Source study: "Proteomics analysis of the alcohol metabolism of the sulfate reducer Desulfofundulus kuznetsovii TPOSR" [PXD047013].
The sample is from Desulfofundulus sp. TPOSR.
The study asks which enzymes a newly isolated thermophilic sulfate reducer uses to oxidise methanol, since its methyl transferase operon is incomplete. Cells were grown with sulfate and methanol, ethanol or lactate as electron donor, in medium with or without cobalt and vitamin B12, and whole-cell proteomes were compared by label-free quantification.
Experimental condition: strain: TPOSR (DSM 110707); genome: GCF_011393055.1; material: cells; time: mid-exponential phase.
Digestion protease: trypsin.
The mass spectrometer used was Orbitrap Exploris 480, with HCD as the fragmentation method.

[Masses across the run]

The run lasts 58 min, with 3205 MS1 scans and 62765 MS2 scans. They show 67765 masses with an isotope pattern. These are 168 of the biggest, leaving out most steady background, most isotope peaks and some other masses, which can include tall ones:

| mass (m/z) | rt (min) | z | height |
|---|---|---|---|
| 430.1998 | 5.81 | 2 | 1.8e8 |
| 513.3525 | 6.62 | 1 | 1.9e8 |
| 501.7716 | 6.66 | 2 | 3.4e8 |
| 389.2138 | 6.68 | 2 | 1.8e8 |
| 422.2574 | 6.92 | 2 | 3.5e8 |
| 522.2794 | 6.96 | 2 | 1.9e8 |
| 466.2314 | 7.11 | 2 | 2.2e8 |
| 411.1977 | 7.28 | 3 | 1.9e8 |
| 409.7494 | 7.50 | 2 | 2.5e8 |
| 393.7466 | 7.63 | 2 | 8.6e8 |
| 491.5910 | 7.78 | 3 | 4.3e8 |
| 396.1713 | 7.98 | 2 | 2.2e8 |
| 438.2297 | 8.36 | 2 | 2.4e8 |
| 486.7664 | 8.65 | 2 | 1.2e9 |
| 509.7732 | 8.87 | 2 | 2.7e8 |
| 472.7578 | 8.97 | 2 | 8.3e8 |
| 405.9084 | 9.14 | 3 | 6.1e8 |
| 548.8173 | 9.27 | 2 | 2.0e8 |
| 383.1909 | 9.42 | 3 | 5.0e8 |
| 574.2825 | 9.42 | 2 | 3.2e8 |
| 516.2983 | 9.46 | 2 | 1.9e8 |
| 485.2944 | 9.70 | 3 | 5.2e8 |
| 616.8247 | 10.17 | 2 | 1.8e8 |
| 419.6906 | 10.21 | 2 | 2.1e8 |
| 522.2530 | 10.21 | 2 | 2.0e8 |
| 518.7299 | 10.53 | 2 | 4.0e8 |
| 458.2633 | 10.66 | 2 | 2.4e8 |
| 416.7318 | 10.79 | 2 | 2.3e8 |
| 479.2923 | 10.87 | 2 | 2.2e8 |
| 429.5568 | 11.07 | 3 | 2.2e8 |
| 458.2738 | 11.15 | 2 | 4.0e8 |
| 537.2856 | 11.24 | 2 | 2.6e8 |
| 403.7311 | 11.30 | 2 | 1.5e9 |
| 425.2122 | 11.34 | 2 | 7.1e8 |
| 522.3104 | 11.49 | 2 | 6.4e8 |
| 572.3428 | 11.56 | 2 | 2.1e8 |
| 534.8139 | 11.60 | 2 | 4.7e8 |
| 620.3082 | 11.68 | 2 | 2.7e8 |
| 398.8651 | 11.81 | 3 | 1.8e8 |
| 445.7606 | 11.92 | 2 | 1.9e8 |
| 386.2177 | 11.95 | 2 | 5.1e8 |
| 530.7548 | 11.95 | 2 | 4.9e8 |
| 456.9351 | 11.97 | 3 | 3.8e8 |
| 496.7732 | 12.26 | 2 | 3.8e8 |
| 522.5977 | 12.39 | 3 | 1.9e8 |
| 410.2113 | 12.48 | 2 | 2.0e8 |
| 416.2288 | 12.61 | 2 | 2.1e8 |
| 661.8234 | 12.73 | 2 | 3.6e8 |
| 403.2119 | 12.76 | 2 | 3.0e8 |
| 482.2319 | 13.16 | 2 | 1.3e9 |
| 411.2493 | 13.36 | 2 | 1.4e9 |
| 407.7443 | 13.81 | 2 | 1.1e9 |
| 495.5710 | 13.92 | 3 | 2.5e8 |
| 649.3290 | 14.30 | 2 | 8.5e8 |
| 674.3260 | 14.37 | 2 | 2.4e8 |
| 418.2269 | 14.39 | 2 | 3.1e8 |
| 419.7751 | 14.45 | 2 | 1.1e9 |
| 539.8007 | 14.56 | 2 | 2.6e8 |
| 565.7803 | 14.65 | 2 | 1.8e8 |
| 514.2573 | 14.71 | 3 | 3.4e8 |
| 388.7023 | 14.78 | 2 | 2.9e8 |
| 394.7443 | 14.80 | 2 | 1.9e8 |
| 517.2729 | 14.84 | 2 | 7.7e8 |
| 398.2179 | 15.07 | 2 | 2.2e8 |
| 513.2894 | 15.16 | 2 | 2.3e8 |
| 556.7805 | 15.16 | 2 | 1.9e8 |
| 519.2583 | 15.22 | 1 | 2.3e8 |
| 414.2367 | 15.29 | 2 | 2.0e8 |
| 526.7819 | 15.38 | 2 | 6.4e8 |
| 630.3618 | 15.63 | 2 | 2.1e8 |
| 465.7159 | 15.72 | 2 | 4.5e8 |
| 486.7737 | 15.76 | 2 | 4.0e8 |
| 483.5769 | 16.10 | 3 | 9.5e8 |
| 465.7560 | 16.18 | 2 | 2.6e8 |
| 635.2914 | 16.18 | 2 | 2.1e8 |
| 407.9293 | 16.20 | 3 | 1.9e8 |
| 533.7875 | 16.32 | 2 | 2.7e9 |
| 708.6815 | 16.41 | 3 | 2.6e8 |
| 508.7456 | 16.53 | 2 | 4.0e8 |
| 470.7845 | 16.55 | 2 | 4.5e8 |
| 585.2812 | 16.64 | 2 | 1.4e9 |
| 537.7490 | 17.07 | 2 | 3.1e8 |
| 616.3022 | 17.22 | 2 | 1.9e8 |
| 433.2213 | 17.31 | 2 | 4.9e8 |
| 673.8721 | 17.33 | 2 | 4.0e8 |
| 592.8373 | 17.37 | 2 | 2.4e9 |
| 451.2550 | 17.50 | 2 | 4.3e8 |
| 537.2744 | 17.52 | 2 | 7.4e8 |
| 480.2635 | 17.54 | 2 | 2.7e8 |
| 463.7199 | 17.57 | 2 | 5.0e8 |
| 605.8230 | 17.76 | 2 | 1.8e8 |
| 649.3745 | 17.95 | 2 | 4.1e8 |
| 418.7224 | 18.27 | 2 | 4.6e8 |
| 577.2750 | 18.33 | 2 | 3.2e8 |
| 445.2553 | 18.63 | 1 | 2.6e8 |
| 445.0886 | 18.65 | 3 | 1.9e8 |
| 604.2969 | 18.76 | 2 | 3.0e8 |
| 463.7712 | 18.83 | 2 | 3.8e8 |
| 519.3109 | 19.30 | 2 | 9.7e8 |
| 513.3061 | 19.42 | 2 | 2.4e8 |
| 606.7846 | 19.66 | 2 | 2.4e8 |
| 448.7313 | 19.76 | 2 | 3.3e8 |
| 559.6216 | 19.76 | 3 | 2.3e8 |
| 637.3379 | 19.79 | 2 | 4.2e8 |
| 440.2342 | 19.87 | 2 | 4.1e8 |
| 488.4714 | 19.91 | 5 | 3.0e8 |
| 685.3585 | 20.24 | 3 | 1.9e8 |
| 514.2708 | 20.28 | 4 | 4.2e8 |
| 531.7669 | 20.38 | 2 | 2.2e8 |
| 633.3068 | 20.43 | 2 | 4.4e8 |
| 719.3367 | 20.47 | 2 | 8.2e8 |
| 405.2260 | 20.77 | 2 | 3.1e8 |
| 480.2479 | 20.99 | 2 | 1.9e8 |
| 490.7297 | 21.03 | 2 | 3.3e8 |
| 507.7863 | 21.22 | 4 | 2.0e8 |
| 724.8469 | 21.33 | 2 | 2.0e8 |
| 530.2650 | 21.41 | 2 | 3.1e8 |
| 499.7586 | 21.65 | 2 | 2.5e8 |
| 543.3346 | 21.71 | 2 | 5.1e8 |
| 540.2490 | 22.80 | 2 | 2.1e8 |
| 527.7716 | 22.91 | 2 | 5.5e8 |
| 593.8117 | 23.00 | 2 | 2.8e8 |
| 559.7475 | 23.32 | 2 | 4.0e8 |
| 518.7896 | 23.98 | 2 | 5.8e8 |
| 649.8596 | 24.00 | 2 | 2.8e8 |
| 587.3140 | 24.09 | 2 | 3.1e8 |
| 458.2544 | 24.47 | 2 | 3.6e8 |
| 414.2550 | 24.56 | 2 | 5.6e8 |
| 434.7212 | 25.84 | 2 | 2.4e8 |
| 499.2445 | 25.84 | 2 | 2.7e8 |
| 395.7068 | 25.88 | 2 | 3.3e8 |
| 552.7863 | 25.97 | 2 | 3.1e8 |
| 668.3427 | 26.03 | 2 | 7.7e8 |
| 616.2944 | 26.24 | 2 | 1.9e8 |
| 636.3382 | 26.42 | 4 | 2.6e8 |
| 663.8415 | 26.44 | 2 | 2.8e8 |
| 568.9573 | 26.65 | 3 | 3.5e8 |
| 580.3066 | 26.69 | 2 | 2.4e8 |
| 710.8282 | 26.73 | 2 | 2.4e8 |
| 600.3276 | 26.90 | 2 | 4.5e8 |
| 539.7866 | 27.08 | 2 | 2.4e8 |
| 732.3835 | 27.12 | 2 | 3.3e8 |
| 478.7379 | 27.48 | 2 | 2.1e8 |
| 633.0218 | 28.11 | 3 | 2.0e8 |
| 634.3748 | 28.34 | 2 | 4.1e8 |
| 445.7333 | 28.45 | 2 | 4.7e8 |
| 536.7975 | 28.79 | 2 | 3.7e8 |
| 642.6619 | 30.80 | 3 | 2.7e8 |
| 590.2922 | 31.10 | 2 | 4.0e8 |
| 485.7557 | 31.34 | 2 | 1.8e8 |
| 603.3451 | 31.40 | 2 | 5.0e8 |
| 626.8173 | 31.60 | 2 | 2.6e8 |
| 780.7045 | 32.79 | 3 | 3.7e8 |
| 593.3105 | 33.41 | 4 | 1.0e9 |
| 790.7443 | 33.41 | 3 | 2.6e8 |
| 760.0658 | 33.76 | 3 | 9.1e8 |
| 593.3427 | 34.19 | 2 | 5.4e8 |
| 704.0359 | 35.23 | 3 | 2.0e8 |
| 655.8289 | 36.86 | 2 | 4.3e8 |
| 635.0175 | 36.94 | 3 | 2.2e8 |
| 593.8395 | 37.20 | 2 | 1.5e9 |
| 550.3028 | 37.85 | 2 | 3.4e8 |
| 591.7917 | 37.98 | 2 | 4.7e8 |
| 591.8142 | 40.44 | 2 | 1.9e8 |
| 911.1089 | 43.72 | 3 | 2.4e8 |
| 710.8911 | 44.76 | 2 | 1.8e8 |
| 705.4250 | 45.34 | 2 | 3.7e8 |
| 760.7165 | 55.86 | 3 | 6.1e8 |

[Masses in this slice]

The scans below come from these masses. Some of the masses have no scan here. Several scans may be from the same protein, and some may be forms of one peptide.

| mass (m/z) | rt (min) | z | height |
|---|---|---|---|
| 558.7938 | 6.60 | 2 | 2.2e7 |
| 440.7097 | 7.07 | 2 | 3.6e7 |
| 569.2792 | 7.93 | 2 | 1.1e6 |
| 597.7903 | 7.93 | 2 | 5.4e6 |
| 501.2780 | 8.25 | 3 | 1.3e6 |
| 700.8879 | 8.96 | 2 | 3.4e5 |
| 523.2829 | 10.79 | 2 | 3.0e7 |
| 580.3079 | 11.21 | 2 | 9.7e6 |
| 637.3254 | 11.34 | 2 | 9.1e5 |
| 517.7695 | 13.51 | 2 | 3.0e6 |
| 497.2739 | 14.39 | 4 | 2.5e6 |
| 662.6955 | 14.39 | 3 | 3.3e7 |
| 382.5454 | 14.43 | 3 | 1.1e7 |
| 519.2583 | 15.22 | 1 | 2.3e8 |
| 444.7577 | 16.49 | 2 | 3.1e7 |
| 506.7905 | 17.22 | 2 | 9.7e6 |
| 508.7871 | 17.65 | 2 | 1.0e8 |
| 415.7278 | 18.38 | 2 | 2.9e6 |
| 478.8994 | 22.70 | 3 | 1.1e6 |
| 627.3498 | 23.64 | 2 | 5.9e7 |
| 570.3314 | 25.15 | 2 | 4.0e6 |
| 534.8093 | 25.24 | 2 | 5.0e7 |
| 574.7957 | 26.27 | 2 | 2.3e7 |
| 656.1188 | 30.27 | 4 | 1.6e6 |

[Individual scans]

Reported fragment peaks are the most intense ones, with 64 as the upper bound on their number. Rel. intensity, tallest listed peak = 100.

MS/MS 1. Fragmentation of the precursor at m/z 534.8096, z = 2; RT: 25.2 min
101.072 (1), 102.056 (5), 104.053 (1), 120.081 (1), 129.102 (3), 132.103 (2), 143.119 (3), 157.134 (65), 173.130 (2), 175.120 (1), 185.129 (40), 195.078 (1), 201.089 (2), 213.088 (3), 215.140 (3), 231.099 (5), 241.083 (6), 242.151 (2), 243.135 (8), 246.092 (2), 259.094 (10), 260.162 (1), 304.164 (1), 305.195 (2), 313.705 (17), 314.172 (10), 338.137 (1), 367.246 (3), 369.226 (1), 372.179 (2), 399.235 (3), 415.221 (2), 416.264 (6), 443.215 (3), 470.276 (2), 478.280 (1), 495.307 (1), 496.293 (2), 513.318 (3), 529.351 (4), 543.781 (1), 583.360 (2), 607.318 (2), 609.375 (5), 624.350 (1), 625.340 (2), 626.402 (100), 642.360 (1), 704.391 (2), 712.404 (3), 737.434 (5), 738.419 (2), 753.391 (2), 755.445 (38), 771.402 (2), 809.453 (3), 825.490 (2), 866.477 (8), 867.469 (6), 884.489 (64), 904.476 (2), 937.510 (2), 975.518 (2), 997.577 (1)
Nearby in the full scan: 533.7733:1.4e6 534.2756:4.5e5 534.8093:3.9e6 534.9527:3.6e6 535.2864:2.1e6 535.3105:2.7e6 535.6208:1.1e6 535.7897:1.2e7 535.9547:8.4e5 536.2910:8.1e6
Candidates:
1. ALEEPLRQI | 99%
Marked peaks: 132.103 is y1; 260.162 is y2; 416.264 is y3; 529.351 is y4; 626.402 is y5; 313.705 is y5²⁺; 755.445 is y6; 884.489 is y7; 997.577 is y8; 185.129 is b2; 314.172 is b3; 443.215 is b4; 809.453 is b7; 937.510 is b8; 242.151 is y2-H2O; 243.135 is y2-NH3; 399.235 is y3-NH3; 609.375 is y5-NH3; 305.195 is y5-NH3²⁺; 737.434 is y6-H2O; 738.419 is y6-NH3; 866.477 is y7-H2O; 867.469 is y7-NH3; 157.134 is a2; 415.221 is a4; 231.099 is internal EE-CO; 241.083 is internal EE-H2O; 259.094 is internal EE; 367.246 is internal PLR; 372.179 is internal LEE; 495.307 is internal PLRQ; 496.293 is internal EPLR; 101.072 is imm Q; 102.056 is imm E

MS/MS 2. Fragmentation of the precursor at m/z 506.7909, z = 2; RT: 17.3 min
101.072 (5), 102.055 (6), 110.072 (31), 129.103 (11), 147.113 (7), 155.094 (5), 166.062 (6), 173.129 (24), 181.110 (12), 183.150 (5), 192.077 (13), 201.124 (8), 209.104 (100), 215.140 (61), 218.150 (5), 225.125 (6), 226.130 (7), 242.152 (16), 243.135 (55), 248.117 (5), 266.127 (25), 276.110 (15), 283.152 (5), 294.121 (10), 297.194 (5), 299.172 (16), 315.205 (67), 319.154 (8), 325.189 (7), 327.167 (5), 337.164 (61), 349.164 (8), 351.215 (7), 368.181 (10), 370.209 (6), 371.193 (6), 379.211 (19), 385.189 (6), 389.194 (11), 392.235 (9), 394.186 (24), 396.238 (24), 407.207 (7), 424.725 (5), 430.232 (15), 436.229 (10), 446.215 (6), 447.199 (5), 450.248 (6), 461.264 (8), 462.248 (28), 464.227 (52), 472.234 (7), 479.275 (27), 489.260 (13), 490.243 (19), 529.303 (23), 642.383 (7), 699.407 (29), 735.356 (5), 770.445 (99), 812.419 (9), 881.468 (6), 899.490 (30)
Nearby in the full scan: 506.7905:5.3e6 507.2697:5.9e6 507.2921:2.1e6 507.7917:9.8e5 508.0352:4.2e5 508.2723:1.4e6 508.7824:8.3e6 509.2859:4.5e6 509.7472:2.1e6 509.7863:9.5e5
Candidates:
1. IEAGIVDPAK | 99%
Marked peaks: 147.113 is y1; 218.150 is y2; 315.205 is y3; 430.232 is y4; 529.303 is y5; 642.383 is y6; 699.407 is y7; 770.445 is y8; 899.490 is y9; 450.248 is y9²⁺; 243.135 is b2; 371.193 is b4; 129.103 is y1-H2O; 201.124 is y2-NH3; 297.194 is y3-H2O; 225.125 is b2-H2O; 215.140 is a2; 242.152 is internal AGI; 102.055 is imm E

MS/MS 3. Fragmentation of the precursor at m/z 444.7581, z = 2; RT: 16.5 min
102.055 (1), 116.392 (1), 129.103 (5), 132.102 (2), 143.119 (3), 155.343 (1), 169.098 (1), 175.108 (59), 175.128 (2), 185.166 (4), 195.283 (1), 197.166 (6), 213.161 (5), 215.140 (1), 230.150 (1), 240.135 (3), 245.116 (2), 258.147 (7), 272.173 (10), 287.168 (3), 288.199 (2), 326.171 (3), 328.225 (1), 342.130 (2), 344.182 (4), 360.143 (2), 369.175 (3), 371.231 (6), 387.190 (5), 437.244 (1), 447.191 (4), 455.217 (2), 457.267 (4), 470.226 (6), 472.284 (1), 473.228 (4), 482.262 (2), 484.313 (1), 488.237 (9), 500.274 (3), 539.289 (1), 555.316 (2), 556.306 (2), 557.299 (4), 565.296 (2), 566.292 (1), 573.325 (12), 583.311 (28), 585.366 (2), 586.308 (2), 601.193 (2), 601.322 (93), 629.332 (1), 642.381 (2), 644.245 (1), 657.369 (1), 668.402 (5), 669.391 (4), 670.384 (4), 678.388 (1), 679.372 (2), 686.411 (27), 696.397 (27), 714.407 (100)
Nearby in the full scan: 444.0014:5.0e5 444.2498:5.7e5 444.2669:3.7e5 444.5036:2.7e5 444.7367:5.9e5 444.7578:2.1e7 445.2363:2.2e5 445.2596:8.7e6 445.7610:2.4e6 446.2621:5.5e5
Candidates:
1. KEETIIVG | 98%
Marked peaks: 175.108 is y2; 258.147 is b2; 387.190 is b3; 488.237 is b4; 601.322 is b5; 714.407 is b6; 484.313 is y5-H2O; 240.135 is b2-H2O; 369.175 is b3-H2O; 470.226 is b4-H2O; 583.311 is b5-H2O; 696.397 is b6-H2O; 230.150 is a2; 573.325 is a5; 686.411 is a6; 185.166 is internal IV-CO; 213.161 is internal IV; 215.140 is internal TI; 326.171 is internal ETI-H2O; 328.225 is internal TII; 342.130 is internal EET-H2O; 344.182 is internal ETI; 360.143 is internal EET; 457.267 is internal ETII; 473.228 is internal EETI; 102.055 is imm E

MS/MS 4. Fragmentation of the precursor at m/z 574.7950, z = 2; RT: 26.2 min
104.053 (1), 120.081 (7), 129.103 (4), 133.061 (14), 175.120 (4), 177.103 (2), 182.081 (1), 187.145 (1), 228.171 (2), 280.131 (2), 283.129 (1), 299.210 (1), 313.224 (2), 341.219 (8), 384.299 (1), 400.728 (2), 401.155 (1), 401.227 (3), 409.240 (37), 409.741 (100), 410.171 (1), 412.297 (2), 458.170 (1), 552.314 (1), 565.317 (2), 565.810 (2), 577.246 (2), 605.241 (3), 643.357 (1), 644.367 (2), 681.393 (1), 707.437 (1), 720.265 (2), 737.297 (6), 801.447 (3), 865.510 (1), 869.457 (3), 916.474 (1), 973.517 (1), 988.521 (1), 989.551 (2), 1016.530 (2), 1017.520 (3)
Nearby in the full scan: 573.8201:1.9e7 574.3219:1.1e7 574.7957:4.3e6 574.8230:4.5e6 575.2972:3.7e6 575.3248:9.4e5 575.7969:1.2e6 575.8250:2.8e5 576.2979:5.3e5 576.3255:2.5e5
Candidates:
1. VKALPDGMGFN | 99%
Marked peaks: 133.061 is y1; 280.131 is y2; 737.297 is y7; 228.171 is b2; 299.210 is b3; 412.297 is b4; 681.393 is b7; 869.457 is b9; 1016.530 is b10; 720.265 is y7-NH3; 384.299 is a4; 104.053 is imm M; 120.081 is imm F

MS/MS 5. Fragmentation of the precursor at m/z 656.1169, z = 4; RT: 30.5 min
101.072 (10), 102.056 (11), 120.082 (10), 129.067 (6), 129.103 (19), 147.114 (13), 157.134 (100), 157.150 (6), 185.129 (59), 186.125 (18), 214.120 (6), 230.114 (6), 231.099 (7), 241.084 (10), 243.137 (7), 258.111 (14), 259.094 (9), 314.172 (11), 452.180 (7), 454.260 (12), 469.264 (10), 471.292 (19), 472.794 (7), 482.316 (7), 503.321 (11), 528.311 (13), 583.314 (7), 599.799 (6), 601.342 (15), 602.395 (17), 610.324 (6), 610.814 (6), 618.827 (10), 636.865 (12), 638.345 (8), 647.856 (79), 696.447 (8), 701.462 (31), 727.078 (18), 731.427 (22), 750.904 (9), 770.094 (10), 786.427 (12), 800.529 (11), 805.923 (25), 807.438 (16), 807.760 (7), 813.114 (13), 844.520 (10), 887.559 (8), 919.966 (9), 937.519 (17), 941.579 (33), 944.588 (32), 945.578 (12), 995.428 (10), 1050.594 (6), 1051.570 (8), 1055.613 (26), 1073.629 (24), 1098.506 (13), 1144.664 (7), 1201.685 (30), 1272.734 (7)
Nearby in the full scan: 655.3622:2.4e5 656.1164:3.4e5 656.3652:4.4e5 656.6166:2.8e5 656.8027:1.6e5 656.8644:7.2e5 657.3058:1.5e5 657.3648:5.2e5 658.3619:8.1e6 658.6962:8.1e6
Relative to scan 1, the neutral mass is about 1552.83 Da heavier. The peaks in common include that scan's b2, b3 and b8.
Candidates:
1. ALEEPLRQIANNAGAEGSVVVEKVK | 99%
Marked peaks: 147.114 is y1; 503.321 is y4; 602.395 is y5; 701.462 is y6; 800.529 is y7; 887.559 is y8; 944.588 is y9; 472.794 is y9²⁺; 1073.629 is y10; 1144.664 is y11; 1201.685 is y12; 601.342 is y12²⁺; 1272.734 is y13; 636.865 is y13²⁺; 750.904 is y15²⁺; 786.427 is y16²⁺; 727.078 is y21³⁺; 770.094 is y22³⁺; 813.114 is y23³⁺; 185.129 is b2; 314.172 is b3; 937.519 is b8; 469.264 is b8²⁺; 1050.594 is b9; 129.103 is y1-H2O; 1055.613 is y10-H2O; 528.311 is y10-H2O²⁺; 1051.570 is b21-NH3²⁺; 157.134 is a2; 129.067 is internal AG; 231.099 is internal EE-CO; 241.084 is internal EE-H2O; 243.137 is internal LE; 258.111 is internal GAE; 259.094 is internal EE; 101.072 is imm Q; 102.056 is imm E

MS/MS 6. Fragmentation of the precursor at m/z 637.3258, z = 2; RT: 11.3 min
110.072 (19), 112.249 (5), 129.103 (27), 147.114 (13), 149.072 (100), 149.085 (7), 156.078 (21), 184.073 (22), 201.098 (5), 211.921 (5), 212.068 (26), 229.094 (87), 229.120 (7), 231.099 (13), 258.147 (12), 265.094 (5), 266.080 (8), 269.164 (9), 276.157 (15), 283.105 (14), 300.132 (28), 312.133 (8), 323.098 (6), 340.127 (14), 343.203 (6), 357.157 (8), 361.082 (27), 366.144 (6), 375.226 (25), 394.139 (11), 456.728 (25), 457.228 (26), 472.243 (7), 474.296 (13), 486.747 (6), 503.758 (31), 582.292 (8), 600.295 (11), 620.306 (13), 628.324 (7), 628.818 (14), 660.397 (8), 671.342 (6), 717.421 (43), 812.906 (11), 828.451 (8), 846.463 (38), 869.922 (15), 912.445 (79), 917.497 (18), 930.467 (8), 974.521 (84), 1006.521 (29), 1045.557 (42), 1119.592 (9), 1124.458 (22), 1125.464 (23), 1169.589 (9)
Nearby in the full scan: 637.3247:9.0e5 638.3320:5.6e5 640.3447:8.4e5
Candidates:
1. NNAGAEGSVVVEK | 99%
Marked peaks: 147.114 is y1; 276.157 is y2; 375.226 is y3; 474.296 is y4; 660.397 is y6; 717.421 is y7; 846.463 is y8; 917.497 is y9; 974.521 is y10; 1045.557 is y11; 229.094 is b2; 300.132 is b3; 357.157 is b4; 129.103 is y1-H2O; 258.147 is y2-H2O; 828.451 is y8-H2O; 212.068 is b2-NH3; 283.105 is b3-NH3; 340.127 is b4-NH3; 201.098 is a2; 628.324 is precursor-H2O²⁺; 628.818 is precursor-NH3²⁺; 229.120 is internal VE; 343.203 is internal GSVV

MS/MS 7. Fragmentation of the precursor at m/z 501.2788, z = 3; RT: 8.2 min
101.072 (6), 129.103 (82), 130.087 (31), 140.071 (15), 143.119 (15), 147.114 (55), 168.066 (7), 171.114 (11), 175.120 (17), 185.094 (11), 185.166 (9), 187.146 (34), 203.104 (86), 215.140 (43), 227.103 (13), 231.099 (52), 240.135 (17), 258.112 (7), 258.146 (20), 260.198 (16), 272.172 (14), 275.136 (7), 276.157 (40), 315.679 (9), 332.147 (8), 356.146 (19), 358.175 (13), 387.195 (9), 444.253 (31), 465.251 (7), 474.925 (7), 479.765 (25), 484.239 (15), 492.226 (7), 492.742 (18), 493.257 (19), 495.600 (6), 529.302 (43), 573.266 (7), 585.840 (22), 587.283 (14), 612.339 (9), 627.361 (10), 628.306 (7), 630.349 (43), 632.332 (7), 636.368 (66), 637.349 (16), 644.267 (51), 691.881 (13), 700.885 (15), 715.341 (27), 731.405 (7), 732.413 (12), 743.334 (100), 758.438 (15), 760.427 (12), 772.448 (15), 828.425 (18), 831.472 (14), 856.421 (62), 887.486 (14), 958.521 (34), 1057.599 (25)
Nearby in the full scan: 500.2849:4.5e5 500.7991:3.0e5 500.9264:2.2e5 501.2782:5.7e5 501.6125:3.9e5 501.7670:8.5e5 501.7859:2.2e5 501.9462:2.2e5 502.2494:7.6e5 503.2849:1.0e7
Candidates:
1. TETLVAEKPEKEK | 99%
Marked peaks: 147.114 is y1; 276.157 is y2; 630.349 is y5; 315.679 is y5²⁺; 758.438 is y6; 887.486 is y7; 444.253 is y7²⁺; 958.521 is y8; 479.765 is y8²⁺; 1057.599 is y9; 529.302 is y9²⁺; 585.840 is y10²⁺; 636.368 is y11²⁺; 700.885 is y12²⁺; 231.099 is b2; 332.147 is b3; 129.103 is y1-H2O; 130.087 is y1-NH3; 258.146 is y2-H2O; 612.339 is y5-H2O; 627.361 is y11-H2O²⁺; 691.881 is y12-H2O²⁺; 203.104 is a2; 495.600 is precursor-NH3³⁺; 143.119 is internal VA-CO; 171.114 is internal VA; 187.146 is internal TL-CO; 215.140 is internal TL; 227.103 is internal PE

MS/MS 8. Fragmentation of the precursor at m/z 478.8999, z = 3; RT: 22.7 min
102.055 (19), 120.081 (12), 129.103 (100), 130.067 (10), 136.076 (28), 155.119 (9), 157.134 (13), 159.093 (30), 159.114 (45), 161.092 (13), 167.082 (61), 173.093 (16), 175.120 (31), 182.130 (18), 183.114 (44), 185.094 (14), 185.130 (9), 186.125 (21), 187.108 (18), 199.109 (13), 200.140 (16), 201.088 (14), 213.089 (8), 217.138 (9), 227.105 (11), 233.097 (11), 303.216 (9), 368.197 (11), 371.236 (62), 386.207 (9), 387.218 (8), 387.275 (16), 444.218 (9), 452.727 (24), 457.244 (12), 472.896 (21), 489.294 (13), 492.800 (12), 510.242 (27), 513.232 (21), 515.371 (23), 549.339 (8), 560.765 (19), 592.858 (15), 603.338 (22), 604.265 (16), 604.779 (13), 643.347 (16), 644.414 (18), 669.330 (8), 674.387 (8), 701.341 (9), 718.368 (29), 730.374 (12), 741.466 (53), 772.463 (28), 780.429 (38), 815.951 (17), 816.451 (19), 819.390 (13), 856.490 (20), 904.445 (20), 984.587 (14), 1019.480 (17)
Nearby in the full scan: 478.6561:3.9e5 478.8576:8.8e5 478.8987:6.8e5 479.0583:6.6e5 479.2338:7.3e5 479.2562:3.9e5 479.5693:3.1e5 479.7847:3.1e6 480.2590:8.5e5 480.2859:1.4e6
Candidates:
1. QVSTDWDNWKR | 99%
Marked peaks: 175.120 is y1; 303.216 is y2; 489.294 is y3; 603.338 is y4; 718.368 is y5; 904.445 is y6; 452.727 is y6²⁺; 1019.480 is y7; 510.242 is y7²⁺; 560.765 is y8²⁺; 701.341 is y5-NH3; 444.218 is y6-NH3²⁺; 513.232 is b5-H2O; 200.140 is a2; 472.896 is precursor-H2O³⁺; 159.093 is imm W

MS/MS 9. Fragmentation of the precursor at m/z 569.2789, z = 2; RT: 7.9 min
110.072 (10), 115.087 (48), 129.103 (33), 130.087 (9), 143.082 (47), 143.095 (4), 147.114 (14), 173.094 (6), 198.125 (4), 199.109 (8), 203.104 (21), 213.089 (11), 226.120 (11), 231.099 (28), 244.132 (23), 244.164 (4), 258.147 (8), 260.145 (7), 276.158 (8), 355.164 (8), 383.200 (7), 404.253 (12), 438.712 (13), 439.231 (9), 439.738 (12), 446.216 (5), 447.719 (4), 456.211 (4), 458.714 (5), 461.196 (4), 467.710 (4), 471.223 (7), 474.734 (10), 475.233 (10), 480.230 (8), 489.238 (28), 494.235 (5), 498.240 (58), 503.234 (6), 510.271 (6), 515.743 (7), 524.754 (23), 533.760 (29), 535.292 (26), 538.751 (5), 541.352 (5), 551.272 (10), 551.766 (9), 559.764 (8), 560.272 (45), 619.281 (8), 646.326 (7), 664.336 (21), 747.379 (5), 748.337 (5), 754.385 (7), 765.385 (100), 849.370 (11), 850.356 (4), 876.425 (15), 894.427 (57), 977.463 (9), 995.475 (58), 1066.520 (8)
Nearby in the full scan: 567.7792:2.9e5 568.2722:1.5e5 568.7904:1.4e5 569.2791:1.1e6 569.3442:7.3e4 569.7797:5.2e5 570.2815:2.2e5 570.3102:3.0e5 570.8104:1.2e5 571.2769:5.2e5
Candidates:
1. AATETEMKEK | 99%
Marked peaks: 147.114 is y1; 276.158 is y2; 404.253 is y3; 535.292 is y4; 664.336 is y5; 765.385 is y6; 383.200 is y6²⁺; 894.427 is y7; 447.719 is y7²⁺; 995.475 is y8; 498.240 is y8²⁺; 1066.520 is y9; 533.760 is y9²⁺; 143.082 is b2; 244.132 is b3; 129.103 is y1-H2O; 130.087 is y1-NH3; 258.147 is y2-H2O; 646.326 is y5-H2O; 747.379 is y6-H2O; 876.425 is y7-H2O; 438.712 is y7-H2O²⁺; 977.463 is y8-H2O; 489.238 is y8-H2O²⁺; 524.754 is y9-H2O²⁺; 226.120 is b3-H2O; 355.164 is b4-H2O; 456.211 is b5-H2O; 115.087 is a2; 560.272 is precursor-H2O²⁺; 173.094 is internal AT; 203.104 is internal TE-CO; 213.089 is internal TE-H2O; 231.099 is internal TE; 260.145 is internal MK

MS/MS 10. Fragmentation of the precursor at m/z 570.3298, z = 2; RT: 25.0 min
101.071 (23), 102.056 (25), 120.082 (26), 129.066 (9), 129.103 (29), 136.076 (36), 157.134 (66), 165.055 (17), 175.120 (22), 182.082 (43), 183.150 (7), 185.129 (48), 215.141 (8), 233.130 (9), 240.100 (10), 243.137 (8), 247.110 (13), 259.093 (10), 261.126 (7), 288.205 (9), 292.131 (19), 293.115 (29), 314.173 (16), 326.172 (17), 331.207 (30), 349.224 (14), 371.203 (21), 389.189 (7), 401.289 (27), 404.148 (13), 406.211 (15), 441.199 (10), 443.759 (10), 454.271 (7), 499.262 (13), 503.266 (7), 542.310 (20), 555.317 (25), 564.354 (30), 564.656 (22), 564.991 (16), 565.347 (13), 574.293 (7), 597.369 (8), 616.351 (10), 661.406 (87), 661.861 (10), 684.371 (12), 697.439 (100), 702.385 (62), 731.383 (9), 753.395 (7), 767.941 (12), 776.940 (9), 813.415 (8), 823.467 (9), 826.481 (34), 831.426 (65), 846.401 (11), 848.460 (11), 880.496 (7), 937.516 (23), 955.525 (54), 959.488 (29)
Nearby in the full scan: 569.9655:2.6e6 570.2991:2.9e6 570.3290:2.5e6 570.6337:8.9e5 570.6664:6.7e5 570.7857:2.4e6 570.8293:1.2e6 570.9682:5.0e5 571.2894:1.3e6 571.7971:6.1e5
Against scan 1, the neutral mass is about 71.04 Da heavier. The peaks in common include that scan's b2, b3 and b8. Moved by the same mass, divided by the ion's charge: that scan's y5 to 697.439 (y6 here), y5²⁺ to 349.224 (y6²⁺ here), y6 to 826.481 (y7 here), y7 to 955.525 (y8 here).
Candidates:
1. ALEEPLRQIA | 60%
Marked peaks: 697.439 is y6; 349.224 is y6²⁺; 826.481 is y7; 955.525 is y8; 185.129 is b2; 314.173 is b3; 937.516 is b8; 157.134 is a2; 101.071 is imm Q; 102.056 is imm E

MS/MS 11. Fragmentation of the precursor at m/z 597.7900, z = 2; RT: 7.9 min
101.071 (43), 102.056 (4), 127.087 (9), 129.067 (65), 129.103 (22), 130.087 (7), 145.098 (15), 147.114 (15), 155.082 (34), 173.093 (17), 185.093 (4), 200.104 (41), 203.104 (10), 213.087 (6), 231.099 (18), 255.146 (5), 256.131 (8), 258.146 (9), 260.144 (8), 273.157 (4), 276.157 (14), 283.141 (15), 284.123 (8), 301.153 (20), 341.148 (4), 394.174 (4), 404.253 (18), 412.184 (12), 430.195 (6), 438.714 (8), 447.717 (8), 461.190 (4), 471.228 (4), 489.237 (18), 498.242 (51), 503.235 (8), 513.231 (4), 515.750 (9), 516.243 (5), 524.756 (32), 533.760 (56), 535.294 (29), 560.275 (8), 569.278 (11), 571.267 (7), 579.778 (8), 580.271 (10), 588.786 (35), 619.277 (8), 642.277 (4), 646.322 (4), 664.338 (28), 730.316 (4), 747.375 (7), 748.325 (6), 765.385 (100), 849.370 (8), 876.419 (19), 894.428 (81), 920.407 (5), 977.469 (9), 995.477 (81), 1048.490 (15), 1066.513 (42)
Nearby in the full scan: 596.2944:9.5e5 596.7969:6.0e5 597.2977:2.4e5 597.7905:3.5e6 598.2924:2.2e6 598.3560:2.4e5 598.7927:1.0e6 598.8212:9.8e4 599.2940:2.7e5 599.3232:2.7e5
Compared with scan 9, the neutral mass is about 57.02 Da heavier. The two peak together, so the shorter may have broken off the longer in the ion source. The peaks in common include that scan's y5, y6, y7, y7²⁺, y8, y8²⁺, y9 and y9²⁺. Shifted by that mass: that scan's b2 to 200.104 (b3 here), b3 to 301.153 (b4 here).
Candidates:
1. GAATETEMKEK | 99%
Marked peaks: 147.114 is y1; 276.157 is y2; 404.253 is y3; 535.294 is y4; 664.338 is y5; 765.385 is y6; 894.428 is y7; 447.717 is y7²⁺; 995.477 is y8; 498.242 is y8²⁺; 1066.513 is y9; 533.760 is y9²⁺; 569.278 is y10²⁺; 129.067 is b2; 200.104 is b3; 301.153 is b4; 430.195 is b5; 129.103 is y1-H2O; 130.087 is y1-NH3; 258.146 is y2-H2O; 646.322 is y5-H2O; 747.375 is y6-H2O; 876.419 is y7-H2O; 438.714 is y7-H2O²⁺; 977.469 is y8-H2O; 489.237 is y8-H2O²⁺; 524.756 is y9-H2O²⁺; 560.275 is y10-H2O²⁺; 283.141 is b4-H2O; 412.184 is b5-H2O; 513.231 is b6-H2O; 642.277 is b7-H2O; 101.071 is a2; 273.157 is a4; 588.786 is precursor-H2O²⁺; 145.098 is internal AT-CO; 155.082 is internal AT-H2O; 173.093 is internal AT; 203.104 is internal TE-CO; 213.087 is internal TE-H2O; 231.099 is internal TE; 260.144 is internal MK; 461.190 is internal TETE; 102.056 is imm E

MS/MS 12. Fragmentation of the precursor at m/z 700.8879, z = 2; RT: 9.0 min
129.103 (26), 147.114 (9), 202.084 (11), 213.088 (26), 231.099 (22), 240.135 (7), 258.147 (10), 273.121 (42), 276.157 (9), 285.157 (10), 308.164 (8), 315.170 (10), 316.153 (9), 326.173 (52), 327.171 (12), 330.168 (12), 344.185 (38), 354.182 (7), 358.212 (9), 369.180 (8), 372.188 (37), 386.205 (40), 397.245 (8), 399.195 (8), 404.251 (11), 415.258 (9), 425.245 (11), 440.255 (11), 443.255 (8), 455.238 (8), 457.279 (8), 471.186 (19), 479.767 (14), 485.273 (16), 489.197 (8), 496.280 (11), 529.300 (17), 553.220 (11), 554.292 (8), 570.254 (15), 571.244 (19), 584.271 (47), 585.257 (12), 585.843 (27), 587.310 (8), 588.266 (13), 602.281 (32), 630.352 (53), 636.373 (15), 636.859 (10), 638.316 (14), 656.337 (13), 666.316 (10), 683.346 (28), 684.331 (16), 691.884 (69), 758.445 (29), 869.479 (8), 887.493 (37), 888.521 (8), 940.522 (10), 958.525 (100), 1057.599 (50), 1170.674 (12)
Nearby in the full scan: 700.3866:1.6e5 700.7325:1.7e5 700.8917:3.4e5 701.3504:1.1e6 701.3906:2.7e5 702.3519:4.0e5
Compared with scan 7, this peptide measures about 101.05 Da lighter. Recurring here: scan 7's y6, y7, y8, y8²⁺, y9, y9²⁺, y10²⁺ and y11²⁺. Shifted by that mass: that scan's b3 to 231.099 (b2 here).
Candidates:
1. ETLVAEKPEKEK | 99%
Marked peaks: 147.114 is y1; 276.157 is y2; 404.251 is y3; 630.352 is y5; 758.445 is y6; 887.493 is y7; 958.525 is y8; 479.767 is y8²⁺; 1057.599 is y9; 529.300 is y9²⁺; 1170.674 is y10; 585.843 is y10²⁺; 636.373 is y11²⁺; 231.099 is b2; 344.185 is b3; 443.255 is b4; 129.103 is y1-H2O; 258.147 is y2-H2O; 869.479 is y7-H2O; 940.522 is y8-H2O; 213.088 is b2-H2O; 326.173 is b3-H2O; 425.245 is b4-H2O; 496.280 is b5-H2O; 415.258 is a4; 691.884 is precursor-H2O²⁺

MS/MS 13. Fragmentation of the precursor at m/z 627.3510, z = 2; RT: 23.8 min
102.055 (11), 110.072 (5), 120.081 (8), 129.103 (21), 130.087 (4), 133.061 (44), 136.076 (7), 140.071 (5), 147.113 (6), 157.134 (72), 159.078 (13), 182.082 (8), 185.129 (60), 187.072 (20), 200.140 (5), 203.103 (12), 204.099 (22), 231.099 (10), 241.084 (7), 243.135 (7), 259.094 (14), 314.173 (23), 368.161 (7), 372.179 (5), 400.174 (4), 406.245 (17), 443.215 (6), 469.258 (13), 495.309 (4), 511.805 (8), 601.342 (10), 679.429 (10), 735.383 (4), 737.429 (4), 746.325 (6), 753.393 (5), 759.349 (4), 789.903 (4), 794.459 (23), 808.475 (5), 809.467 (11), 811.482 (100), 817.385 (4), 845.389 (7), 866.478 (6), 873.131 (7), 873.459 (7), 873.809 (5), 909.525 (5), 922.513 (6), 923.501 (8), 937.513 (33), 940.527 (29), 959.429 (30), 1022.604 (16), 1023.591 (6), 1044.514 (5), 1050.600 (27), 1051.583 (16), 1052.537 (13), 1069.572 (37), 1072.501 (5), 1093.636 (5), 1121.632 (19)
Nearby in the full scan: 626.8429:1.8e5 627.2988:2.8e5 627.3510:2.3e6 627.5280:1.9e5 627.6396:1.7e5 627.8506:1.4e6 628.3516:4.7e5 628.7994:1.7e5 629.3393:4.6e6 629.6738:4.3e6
Against scan 1, the neutral mass is about 185.08 Da heavier. Shared peaks include that scan's b2, b3, b4 and b8. Shifted by that mass, divided by the ion's charge: scan 1's y3 to 601.342 (y5 here), y5 to 811.482 (y7 here), y5²⁺ to 406.245 (y7²⁺ here), y6 to 940.527 (y8 here), y7 to 1069.572 (y9 here).
Candidates:
1. ALEEPLRQIAN | 99%
Marked peaks: 133.061 is y1; 204.099 is y2; 601.342 is y5; 811.482 is y7; 406.245 is y7²⁺; 940.527 is y8; 1069.572 is y9; 185.129 is b2; 314.173 is b3; 443.215 is b4; 937.513 is b8; 469.258 is b8²⁺; 1050.600 is b9; 1121.632 is b10; 187.072 is y2-NH3; 794.459 is y7-NH3; 922.513 is y8-H2O; 923.501 is y8-NH3; 1052.537 is y9-NH3; 157.134 is a2; 909.525 is a8; 1022.604 is a9; 1093.636 is a10; 231.099 is internal EE-CO; 241.084 is internal EE-H2O; 243.135 is internal LE; 259.094 is internal EE; 372.179 is internal LEE; 495.309 is internal PLRQ; 679.429 is internal PLRQIA; 102.055 is imm E

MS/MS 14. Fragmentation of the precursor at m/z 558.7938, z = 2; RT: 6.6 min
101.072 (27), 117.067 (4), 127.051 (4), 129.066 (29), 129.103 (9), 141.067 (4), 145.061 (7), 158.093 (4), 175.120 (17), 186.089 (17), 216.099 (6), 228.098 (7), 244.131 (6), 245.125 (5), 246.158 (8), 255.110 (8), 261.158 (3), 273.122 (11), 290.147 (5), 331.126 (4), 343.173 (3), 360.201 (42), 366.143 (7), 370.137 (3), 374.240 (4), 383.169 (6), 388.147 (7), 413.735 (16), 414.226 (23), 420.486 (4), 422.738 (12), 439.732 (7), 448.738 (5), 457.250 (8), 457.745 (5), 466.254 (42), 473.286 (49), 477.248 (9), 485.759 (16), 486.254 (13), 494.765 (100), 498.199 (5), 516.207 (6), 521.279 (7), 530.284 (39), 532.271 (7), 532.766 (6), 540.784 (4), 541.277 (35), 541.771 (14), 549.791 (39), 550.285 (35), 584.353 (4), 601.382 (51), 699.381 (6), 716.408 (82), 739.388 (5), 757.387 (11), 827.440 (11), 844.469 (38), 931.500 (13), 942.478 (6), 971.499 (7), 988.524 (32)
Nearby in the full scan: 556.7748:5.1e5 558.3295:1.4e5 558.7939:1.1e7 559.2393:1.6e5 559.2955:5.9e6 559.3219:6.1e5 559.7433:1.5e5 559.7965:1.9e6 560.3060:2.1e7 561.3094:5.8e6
Candidates:
1. GAGSQDKINAR | 99%
Marked peaks: 175.120 is y1; 246.158 is y2; 360.201 is y3; 473.286 is y4; 601.382 is y5; 716.408 is y6; 844.469 is y7; 422.738 is y7²⁺; 931.500 is y8; 466.254 is y8²⁺; 988.524 is y9; 494.765 is y9²⁺; 530.284 is y10²⁺; 129.066 is b2; 186.089 is b3; 273.122 is b4; 516.207 is b6; 757.387 is b8; 942.478 is b10; 343.173 is y3-NH3; 584.353 is y5-NH3; 699.381 is y6-NH3; 827.440 is y7-NH3; 413.735 is y7-H2O²⁺; 414.226 is y7-NH3²⁺; 457.250 is y8-H2O²⁺; 457.745 is y8-NH3²⁺; 971.499 is y9-NH3; 485.759 is y9-H2O²⁺; 486.254 is y9-NH3²⁺; 521.279 is y10-H2O²⁺; 255.110 is b4-H2O; 383.169 is b5-H2O; 498.199 is b6-H2O; 101.072 is a2; 158.093 is a3; 245.125 is a4; 549.791 is precursor-H2O²⁺; 550.285 is precursor-NH3²⁺; 117.067 is internal GS-CO; 127.051 is internal GS-H2O; 145.061 is internal GS; 216.099 is internal SQ; 244.131 is internal DK; 331.126 is internal SQD; 388.147 is internal GSQD

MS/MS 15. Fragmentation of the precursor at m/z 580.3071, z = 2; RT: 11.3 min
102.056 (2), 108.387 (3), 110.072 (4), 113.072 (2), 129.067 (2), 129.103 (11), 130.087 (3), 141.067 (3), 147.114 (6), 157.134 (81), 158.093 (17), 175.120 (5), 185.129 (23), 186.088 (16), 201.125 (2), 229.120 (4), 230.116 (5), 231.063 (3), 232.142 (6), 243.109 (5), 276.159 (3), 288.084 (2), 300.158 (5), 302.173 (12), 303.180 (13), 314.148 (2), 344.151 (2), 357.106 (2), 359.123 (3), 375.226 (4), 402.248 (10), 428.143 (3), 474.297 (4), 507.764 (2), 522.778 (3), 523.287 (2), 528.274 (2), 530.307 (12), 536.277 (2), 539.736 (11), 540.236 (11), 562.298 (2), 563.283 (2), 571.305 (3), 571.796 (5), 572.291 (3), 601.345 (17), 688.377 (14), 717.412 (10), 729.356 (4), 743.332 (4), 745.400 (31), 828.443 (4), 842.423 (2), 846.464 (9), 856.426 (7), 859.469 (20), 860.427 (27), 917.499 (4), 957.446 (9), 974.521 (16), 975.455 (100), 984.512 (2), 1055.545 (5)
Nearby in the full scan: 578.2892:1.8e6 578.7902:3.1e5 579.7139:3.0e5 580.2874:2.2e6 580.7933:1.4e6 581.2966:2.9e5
Relative to scan 6, this peptide measures about 114.04 Da lighter. The peaks in common include scan 6's y1, y2, y3, y4, y7, y8, y9 and y10. Shifted by that mass: scan 6's b3 to 186.088 (b2 here).
Candidates:
1. NAGAEGSVVVEK | 99%
Marked peaks: 147.114 is y1; 276.159 is y2; 375.226 is y3; 474.297 is y4; 717.412 is y7; 846.464 is y8; 917.499 is y9; 974.521 is y10; 523.287 is y11²⁺; 186.088 is b2; 243.109 is b3; 314.148 is b4; 129.103 is y1-H2O; 130.087 is y1-NH3; 828.443 is y8-H2O; 158.093 is a2; 571.305 is precursor-H2O²⁺; 571.796 is precursor-NH3²⁺; 102.056 is imm E

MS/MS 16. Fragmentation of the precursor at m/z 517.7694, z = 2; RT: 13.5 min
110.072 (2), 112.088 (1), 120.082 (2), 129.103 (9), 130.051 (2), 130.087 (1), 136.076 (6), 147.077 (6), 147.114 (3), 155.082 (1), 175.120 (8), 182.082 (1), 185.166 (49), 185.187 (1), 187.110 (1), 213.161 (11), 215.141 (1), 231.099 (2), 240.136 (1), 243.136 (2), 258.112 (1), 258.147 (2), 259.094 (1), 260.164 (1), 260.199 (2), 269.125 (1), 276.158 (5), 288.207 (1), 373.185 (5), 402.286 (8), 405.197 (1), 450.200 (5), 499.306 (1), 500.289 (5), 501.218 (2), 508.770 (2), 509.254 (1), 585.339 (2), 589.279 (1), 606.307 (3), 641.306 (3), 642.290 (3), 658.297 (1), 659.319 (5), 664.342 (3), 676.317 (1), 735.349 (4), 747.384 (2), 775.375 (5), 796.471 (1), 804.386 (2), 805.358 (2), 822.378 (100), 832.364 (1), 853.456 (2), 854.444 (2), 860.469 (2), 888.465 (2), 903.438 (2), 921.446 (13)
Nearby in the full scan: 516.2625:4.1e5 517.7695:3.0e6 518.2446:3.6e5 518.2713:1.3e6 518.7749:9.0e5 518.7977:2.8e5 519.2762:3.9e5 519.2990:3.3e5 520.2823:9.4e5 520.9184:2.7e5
Candidates:
1. LVSERPGNY | 99%
Marked peaks: 182.082 is y1; 450.200 is y4; 606.307 is y5; 735.349 is y6; 822.378 is y7; 921.446 is y8; 213.161 is b2; 585.339 is b5; 853.456 is b8; 589.279 is y5-NH3; 805.358 is y7-NH3; 903.438 is y8-H2O; 185.166 is a2; 509.254 is precursor-NH3²⁺; 155.082 is internal PG; 187.110 is internal VS; 269.125 is internal PGN; 373.185 is internal SER; 112.088 is imm R-NH3; 136.076 is imm Y

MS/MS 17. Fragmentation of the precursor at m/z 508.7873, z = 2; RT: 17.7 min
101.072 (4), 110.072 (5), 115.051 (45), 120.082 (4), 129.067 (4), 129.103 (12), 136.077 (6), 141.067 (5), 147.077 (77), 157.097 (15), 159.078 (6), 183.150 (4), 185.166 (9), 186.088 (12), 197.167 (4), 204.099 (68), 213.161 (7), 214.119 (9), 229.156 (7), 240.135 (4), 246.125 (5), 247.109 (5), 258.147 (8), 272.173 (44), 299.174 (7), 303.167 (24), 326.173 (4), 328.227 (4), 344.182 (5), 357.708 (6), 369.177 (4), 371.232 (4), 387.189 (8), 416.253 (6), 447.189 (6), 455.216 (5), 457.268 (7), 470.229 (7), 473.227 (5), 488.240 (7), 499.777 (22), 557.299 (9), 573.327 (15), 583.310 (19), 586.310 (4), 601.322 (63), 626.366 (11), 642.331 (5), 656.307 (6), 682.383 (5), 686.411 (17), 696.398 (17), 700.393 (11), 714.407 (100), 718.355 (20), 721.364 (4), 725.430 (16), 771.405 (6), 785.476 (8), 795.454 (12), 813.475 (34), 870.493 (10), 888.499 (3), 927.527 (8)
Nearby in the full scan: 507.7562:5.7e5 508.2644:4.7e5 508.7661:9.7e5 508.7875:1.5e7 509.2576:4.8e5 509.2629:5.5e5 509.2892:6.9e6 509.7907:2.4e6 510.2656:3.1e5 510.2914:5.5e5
Relative to scan 3, this peptide measures about 128.06 Da heavier. Recurring here: scan 3's b2, b3, b4, b5 and b6. Shifted by that mass: scan 3's y2 to 303.167 (y4 here).
Candidates:
1. KEETIIVGGA | 99%
Marked peaks: 147.077 is y2; 204.099 is y3; 303.167 is y4; 416.253 is y5; 258.147 is b2; 387.189 is b3; 488.240 is b4; 601.322 is b5; 714.407 is b6; 357.708 is b6²⁺; 813.475 is b7; 870.493 is b8; 927.527 is b9; 129.067 is y2-H2O; 186.088 is y3-H2O; 240.135 is b2-H2O; 369.177 is b3-H2O; 470.229 is b4-H2O; 583.310 is b5-H2O; 696.398 is b6-H2O; 573.327 is a5; 686.411 is a6; 785.476 is a7; 499.777 is precursor-H2O²⁺; 115.051 is internal GG; 129.103 is internal VG-CO; 157.097 is internal VG; 185.166 is internal IV-CO; 213.161 is internal IV; 214.119 is internal VGG; 326.173 is internal ETI-H2O; 328.227 is internal TII; 344.182 is internal ETI; 457.268 is internal ETII; 473.227 is internal EETI

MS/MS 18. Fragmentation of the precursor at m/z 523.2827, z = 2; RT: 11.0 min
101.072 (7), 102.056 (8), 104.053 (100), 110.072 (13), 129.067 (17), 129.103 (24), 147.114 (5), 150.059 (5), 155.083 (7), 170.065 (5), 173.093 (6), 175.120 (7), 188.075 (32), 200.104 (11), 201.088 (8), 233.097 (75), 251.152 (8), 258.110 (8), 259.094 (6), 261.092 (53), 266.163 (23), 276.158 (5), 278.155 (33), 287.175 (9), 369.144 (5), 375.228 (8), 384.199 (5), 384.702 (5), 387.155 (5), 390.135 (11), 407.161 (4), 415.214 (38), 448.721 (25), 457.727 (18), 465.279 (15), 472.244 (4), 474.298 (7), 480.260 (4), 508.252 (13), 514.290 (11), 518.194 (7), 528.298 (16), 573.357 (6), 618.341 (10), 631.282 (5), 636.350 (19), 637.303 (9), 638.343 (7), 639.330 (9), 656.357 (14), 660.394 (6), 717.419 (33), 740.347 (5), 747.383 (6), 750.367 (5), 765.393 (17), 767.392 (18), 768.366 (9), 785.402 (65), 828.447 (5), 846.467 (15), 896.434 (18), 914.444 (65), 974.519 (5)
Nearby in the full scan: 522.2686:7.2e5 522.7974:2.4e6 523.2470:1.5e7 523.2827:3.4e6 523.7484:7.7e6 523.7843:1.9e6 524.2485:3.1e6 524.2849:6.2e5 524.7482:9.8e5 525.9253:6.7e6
Compared with scan 15, the neutral mass is about 114.05 Da lighter. Shared peaks include scan 15's y1, y2, y3, y4, y7, y8 and y10. Moved by the same mass: that scan's b4 to 200.104 (b3 here).
Candidates:
1. AGAEGSVVVEK | 99%
Marked peaks: 147.114 is y1; 276.158 is y2; 375.228 is y3; 474.298 is y4; 573.357 is y5; 660.394 is y6; 717.419 is y7; 846.467 is y8; 974.519 is y10; 129.067 is b2; 200.104 is b3; 129.103 is y1-H2O; 828.447 is y8-H2O; 415.214 is y8-NH3²⁺; 101.072 is a2; 102.056 is imm E

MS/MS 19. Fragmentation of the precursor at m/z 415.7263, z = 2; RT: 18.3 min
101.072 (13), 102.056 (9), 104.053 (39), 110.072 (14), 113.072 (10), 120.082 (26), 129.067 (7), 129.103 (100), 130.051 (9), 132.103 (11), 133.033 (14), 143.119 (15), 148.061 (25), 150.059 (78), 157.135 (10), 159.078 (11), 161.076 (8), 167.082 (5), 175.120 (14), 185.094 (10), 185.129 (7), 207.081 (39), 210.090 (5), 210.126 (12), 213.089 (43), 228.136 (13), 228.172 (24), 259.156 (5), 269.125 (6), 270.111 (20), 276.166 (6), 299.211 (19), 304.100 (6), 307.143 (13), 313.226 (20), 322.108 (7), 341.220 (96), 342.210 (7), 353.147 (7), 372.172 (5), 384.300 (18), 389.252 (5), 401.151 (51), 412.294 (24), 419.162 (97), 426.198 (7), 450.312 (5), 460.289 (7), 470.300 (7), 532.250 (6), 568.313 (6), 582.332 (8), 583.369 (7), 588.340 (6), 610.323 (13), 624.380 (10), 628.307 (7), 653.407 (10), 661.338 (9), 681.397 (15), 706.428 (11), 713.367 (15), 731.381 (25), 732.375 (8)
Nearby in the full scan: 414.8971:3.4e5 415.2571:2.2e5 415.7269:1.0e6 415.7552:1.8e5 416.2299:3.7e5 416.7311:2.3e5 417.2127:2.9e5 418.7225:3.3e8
Compared with scan 4, the neutral mass is about 318.14 Da lighter. Recurring here: scan 4's b2, b3, b4 and b7. Moved by the same mass: that scan's y7 to 419.162 (y4 here).
Candidates:
1. VKALPDGM | 99%
Marked peaks: 150.059 is y1; 207.081 is y2; 322.108 is y3; 419.162 is y4; 532.250 is y5; 731.381 is y7; 228.172 is b2; 299.211 is b3; 412.294 is b4; 624.380 is b6; 681.397 is b7; 304.100 is y3-H2O; 401.151 is y4-H2O; 713.367 is y7-H2O; 384.300 is a4; 653.407 is a7; 270.111 is internal PDG; 313.226 is internal KAL; 104.053 is imm M

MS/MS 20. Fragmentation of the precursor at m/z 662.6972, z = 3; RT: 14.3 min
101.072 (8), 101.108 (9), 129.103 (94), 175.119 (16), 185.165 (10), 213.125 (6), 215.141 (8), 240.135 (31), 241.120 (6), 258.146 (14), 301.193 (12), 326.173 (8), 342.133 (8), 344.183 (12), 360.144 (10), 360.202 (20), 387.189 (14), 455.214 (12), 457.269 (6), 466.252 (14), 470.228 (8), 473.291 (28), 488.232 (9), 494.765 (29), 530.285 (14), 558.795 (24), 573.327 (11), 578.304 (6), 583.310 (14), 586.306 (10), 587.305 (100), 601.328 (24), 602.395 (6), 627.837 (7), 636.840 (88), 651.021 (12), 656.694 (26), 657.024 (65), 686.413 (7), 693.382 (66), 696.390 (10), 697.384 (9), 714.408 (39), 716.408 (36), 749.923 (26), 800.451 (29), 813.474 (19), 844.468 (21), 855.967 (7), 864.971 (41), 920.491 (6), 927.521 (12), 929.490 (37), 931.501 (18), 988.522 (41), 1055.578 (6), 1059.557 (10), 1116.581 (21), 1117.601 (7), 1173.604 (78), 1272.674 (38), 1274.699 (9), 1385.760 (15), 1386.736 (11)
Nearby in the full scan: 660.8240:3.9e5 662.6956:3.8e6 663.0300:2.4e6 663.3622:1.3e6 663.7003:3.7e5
Compared with scan 14, this peptide measures about 869.50 Da heavier. Shared peaks include that scan's y4, y6, y7, y8, y8²⁺, y9, y9²⁺ and y10²⁺. Moved by the same mass: scan 14's b3 to 1055.578 (b11 here).
Candidates:
1. KEETIIVGGAGSQDKINAR | 99%
Marked peaks: 175.119 is y1; 360.202 is y3; 473.291 is y4; 301.193 is y5²⁺; 716.408 is y6; 844.468 is y7; 931.501 is y8; 466.252 is y8²⁺; 988.522 is y9; 494.765 is y9²⁺; 1059.557 is y10; 530.285 is y10²⁺; 1116.581 is y11; 558.795 is y11²⁺; 1173.604 is y12; 587.305 is y12²⁺; 1272.674 is y13; 636.840 is y13²⁺; 1385.760 is y14; 693.382 is y14²⁺; 749.923 is y15²⁺; 800.451 is y16²⁺; 864.971 is y17²⁺; 929.490 is y18²⁺; 258.146 is b2; 387.189 is b3; 488.232 is b4; 601.328 is b5; 714.408 is b6; 813.474 is b7; 927.521 is b9; 1055.578 is b11; 578.304 is y12-H2O²⁺; 627.837 is y13-H2O²⁺; 855.967 is y17-H2O²⁺; 920.491 is y18-H2O²⁺; 240.135 is b2-H2O; 241.120 is b2-NH3; 470.228 is b4-H2O; 583.310 is b5-H2O; 696.390 is b6-H2O; 697.384 is b6-NH3; 101.108 is a1; 573.327 is a5; 686.413 is a6; 656.694 is precursor-H2O³⁺; 657.024 is precursor-NH3³⁺; 215.141 is internal TI; 326.173 is internal ETI-H2O; 342.133 is internal EET-H2O; 344.183 is internal ETI; 360.144 is internal EET; 457.269 is internal ETII; 101.072 is imm Q

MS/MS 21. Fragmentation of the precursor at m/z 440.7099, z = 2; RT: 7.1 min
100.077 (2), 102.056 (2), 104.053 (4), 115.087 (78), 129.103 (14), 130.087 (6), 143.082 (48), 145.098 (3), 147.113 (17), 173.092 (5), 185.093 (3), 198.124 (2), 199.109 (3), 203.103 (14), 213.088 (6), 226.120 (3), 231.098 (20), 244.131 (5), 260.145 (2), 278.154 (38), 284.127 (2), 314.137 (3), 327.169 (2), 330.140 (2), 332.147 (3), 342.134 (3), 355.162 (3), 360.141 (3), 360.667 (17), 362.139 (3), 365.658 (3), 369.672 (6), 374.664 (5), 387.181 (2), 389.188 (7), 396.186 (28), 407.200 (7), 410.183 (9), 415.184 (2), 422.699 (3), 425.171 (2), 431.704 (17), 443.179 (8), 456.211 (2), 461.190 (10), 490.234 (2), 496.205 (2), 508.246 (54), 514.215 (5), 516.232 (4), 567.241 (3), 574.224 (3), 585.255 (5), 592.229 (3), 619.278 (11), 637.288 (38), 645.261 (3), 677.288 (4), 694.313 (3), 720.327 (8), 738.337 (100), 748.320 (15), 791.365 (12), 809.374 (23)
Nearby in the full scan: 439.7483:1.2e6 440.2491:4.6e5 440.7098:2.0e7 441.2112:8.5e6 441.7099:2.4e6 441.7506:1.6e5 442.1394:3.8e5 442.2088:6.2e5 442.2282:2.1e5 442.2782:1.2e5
Relative to scan 9, this peptide measures about 257.14 Da lighter. The peaks in common include scan 9's b2, b3 and y1. Moved by the same mass: scan 9's y4 to 278.154 (y2 here), y5 to 407.200 (y3 here), y6 to 508.246 (y4 here), y7 to 637.288 (y5 here), y8 to 738.337 (y6 here).
Candidates:
1. AATETEMK | 99%
Marked peaks: 147.113 is y1; 278.154 is y2; 407.200 is y3; 508.246 is y4; 637.288 is y5; 738.337 is y6; 369.672 is y6²⁺; 809.374 is y7; 143.082 is b2; 244.131 is b3; 129.103 is y1-H2O; 130.087 is y1-NH3; 260.145 is y2-H2O; 389.188 is y3-H2O; 490.234 is y4-H2O; 619.278 is y5-H2O; 720.327 is y6-H2O; 360.667 is y6-H2O²⁺; 791.365 is y7-H2O; 396.186 is y7-H2O²⁺; 226.120 is b3-H2O; 355.162 is b4-H2O; 456.211 is b5-H2O; 585.255 is b6-H2O; 115.087 is a2; 431.704 is precursor-H2O²⁺; 145.098 is internal AT-CO; 173.092 is internal AT; 203.103 is internal TE-CO; 213.088 is internal TE-H2O; 231.098 is internal TE; 314.137 is internal TET-H2O; 332.147 is internal TET; 342.134 is internal ETE-H2O; 360.141 is internal ETE; 362.139 is internal TEM; 461.190 is internal TETE; 102.056 is imm E; 104.053 is imm M

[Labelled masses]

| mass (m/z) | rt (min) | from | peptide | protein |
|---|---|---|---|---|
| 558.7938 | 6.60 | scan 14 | GAGSQDKINAR | groEL |
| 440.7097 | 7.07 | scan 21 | AATETEMK | groEL |
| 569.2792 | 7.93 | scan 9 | AATETEMKEK | groEL |
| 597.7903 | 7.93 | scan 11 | GAATETEMKEK | groEL |
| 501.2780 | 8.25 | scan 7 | TETLVAEKPEKEK | groEL |
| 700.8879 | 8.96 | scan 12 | ETLVAEKPEKEK | groEL |
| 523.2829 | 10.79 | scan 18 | AGAEGSVVVEK | groEL |
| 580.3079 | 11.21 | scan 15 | NAGAEGSVVVEK | groEL |
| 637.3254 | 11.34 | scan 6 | NNAGAEGSVVVEK | groEL |
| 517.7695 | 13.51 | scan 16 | LVSERPGNY | DUF3243 domain-containing protein (A0A1M6GHW1) |
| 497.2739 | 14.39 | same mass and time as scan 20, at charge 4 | KEETIIVGGAGSQDKINAR | groEL |
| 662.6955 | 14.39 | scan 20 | KEETIIVGGAGSQDKINAR | groEL |
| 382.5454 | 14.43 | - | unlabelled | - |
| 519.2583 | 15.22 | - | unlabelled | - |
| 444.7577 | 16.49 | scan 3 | KEETIIVG | groEL |
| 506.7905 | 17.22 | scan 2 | IEAGIVDPAK | groEL |
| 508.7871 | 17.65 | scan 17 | KEETIIVGGA | groEL |
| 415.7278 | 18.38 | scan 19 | VKALPDGM | groEL |
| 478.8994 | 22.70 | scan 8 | QVSTDWDNWKR | DUF3243 domain-containing protein (A0A1M6GHW1) |
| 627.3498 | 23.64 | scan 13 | ALEEPLRQIAN | groEL |
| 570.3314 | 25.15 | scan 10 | ALEEPLRQIA (uncertain) | groEL, if the peptide is right |
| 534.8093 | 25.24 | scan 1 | ALEEPLRQI | groEL |
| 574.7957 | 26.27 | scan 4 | VKALPDGMGFN | groEL |
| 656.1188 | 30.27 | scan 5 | ALEEPLRQIANNAGAEGSVVVEKVK | groEL |

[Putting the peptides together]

- Scans 1, 2, 3, 4, 5, 6, 7, 9, 11, 12, 13, 14, 15, 17, 18, 19, 20 and 21: 18 peptides of Chaperonin GroEL (groEL, A0A1M6E6S5, Desulfofundulus thermosubterraneus). These scans cover residues 326-344, 381-391, 445-478, 488-497 and 516-528 of its 539 residues. Scan 10 may belong here too.
- Scans 8 and 16: 2 peptides of DUF3243 domain-containing protein (SAMN02745219_01740, A0A1M6GHW1, Desulfofundulus thermosubterraneus). These scans cover residues 5-15 and 81-89 of its 92 residues.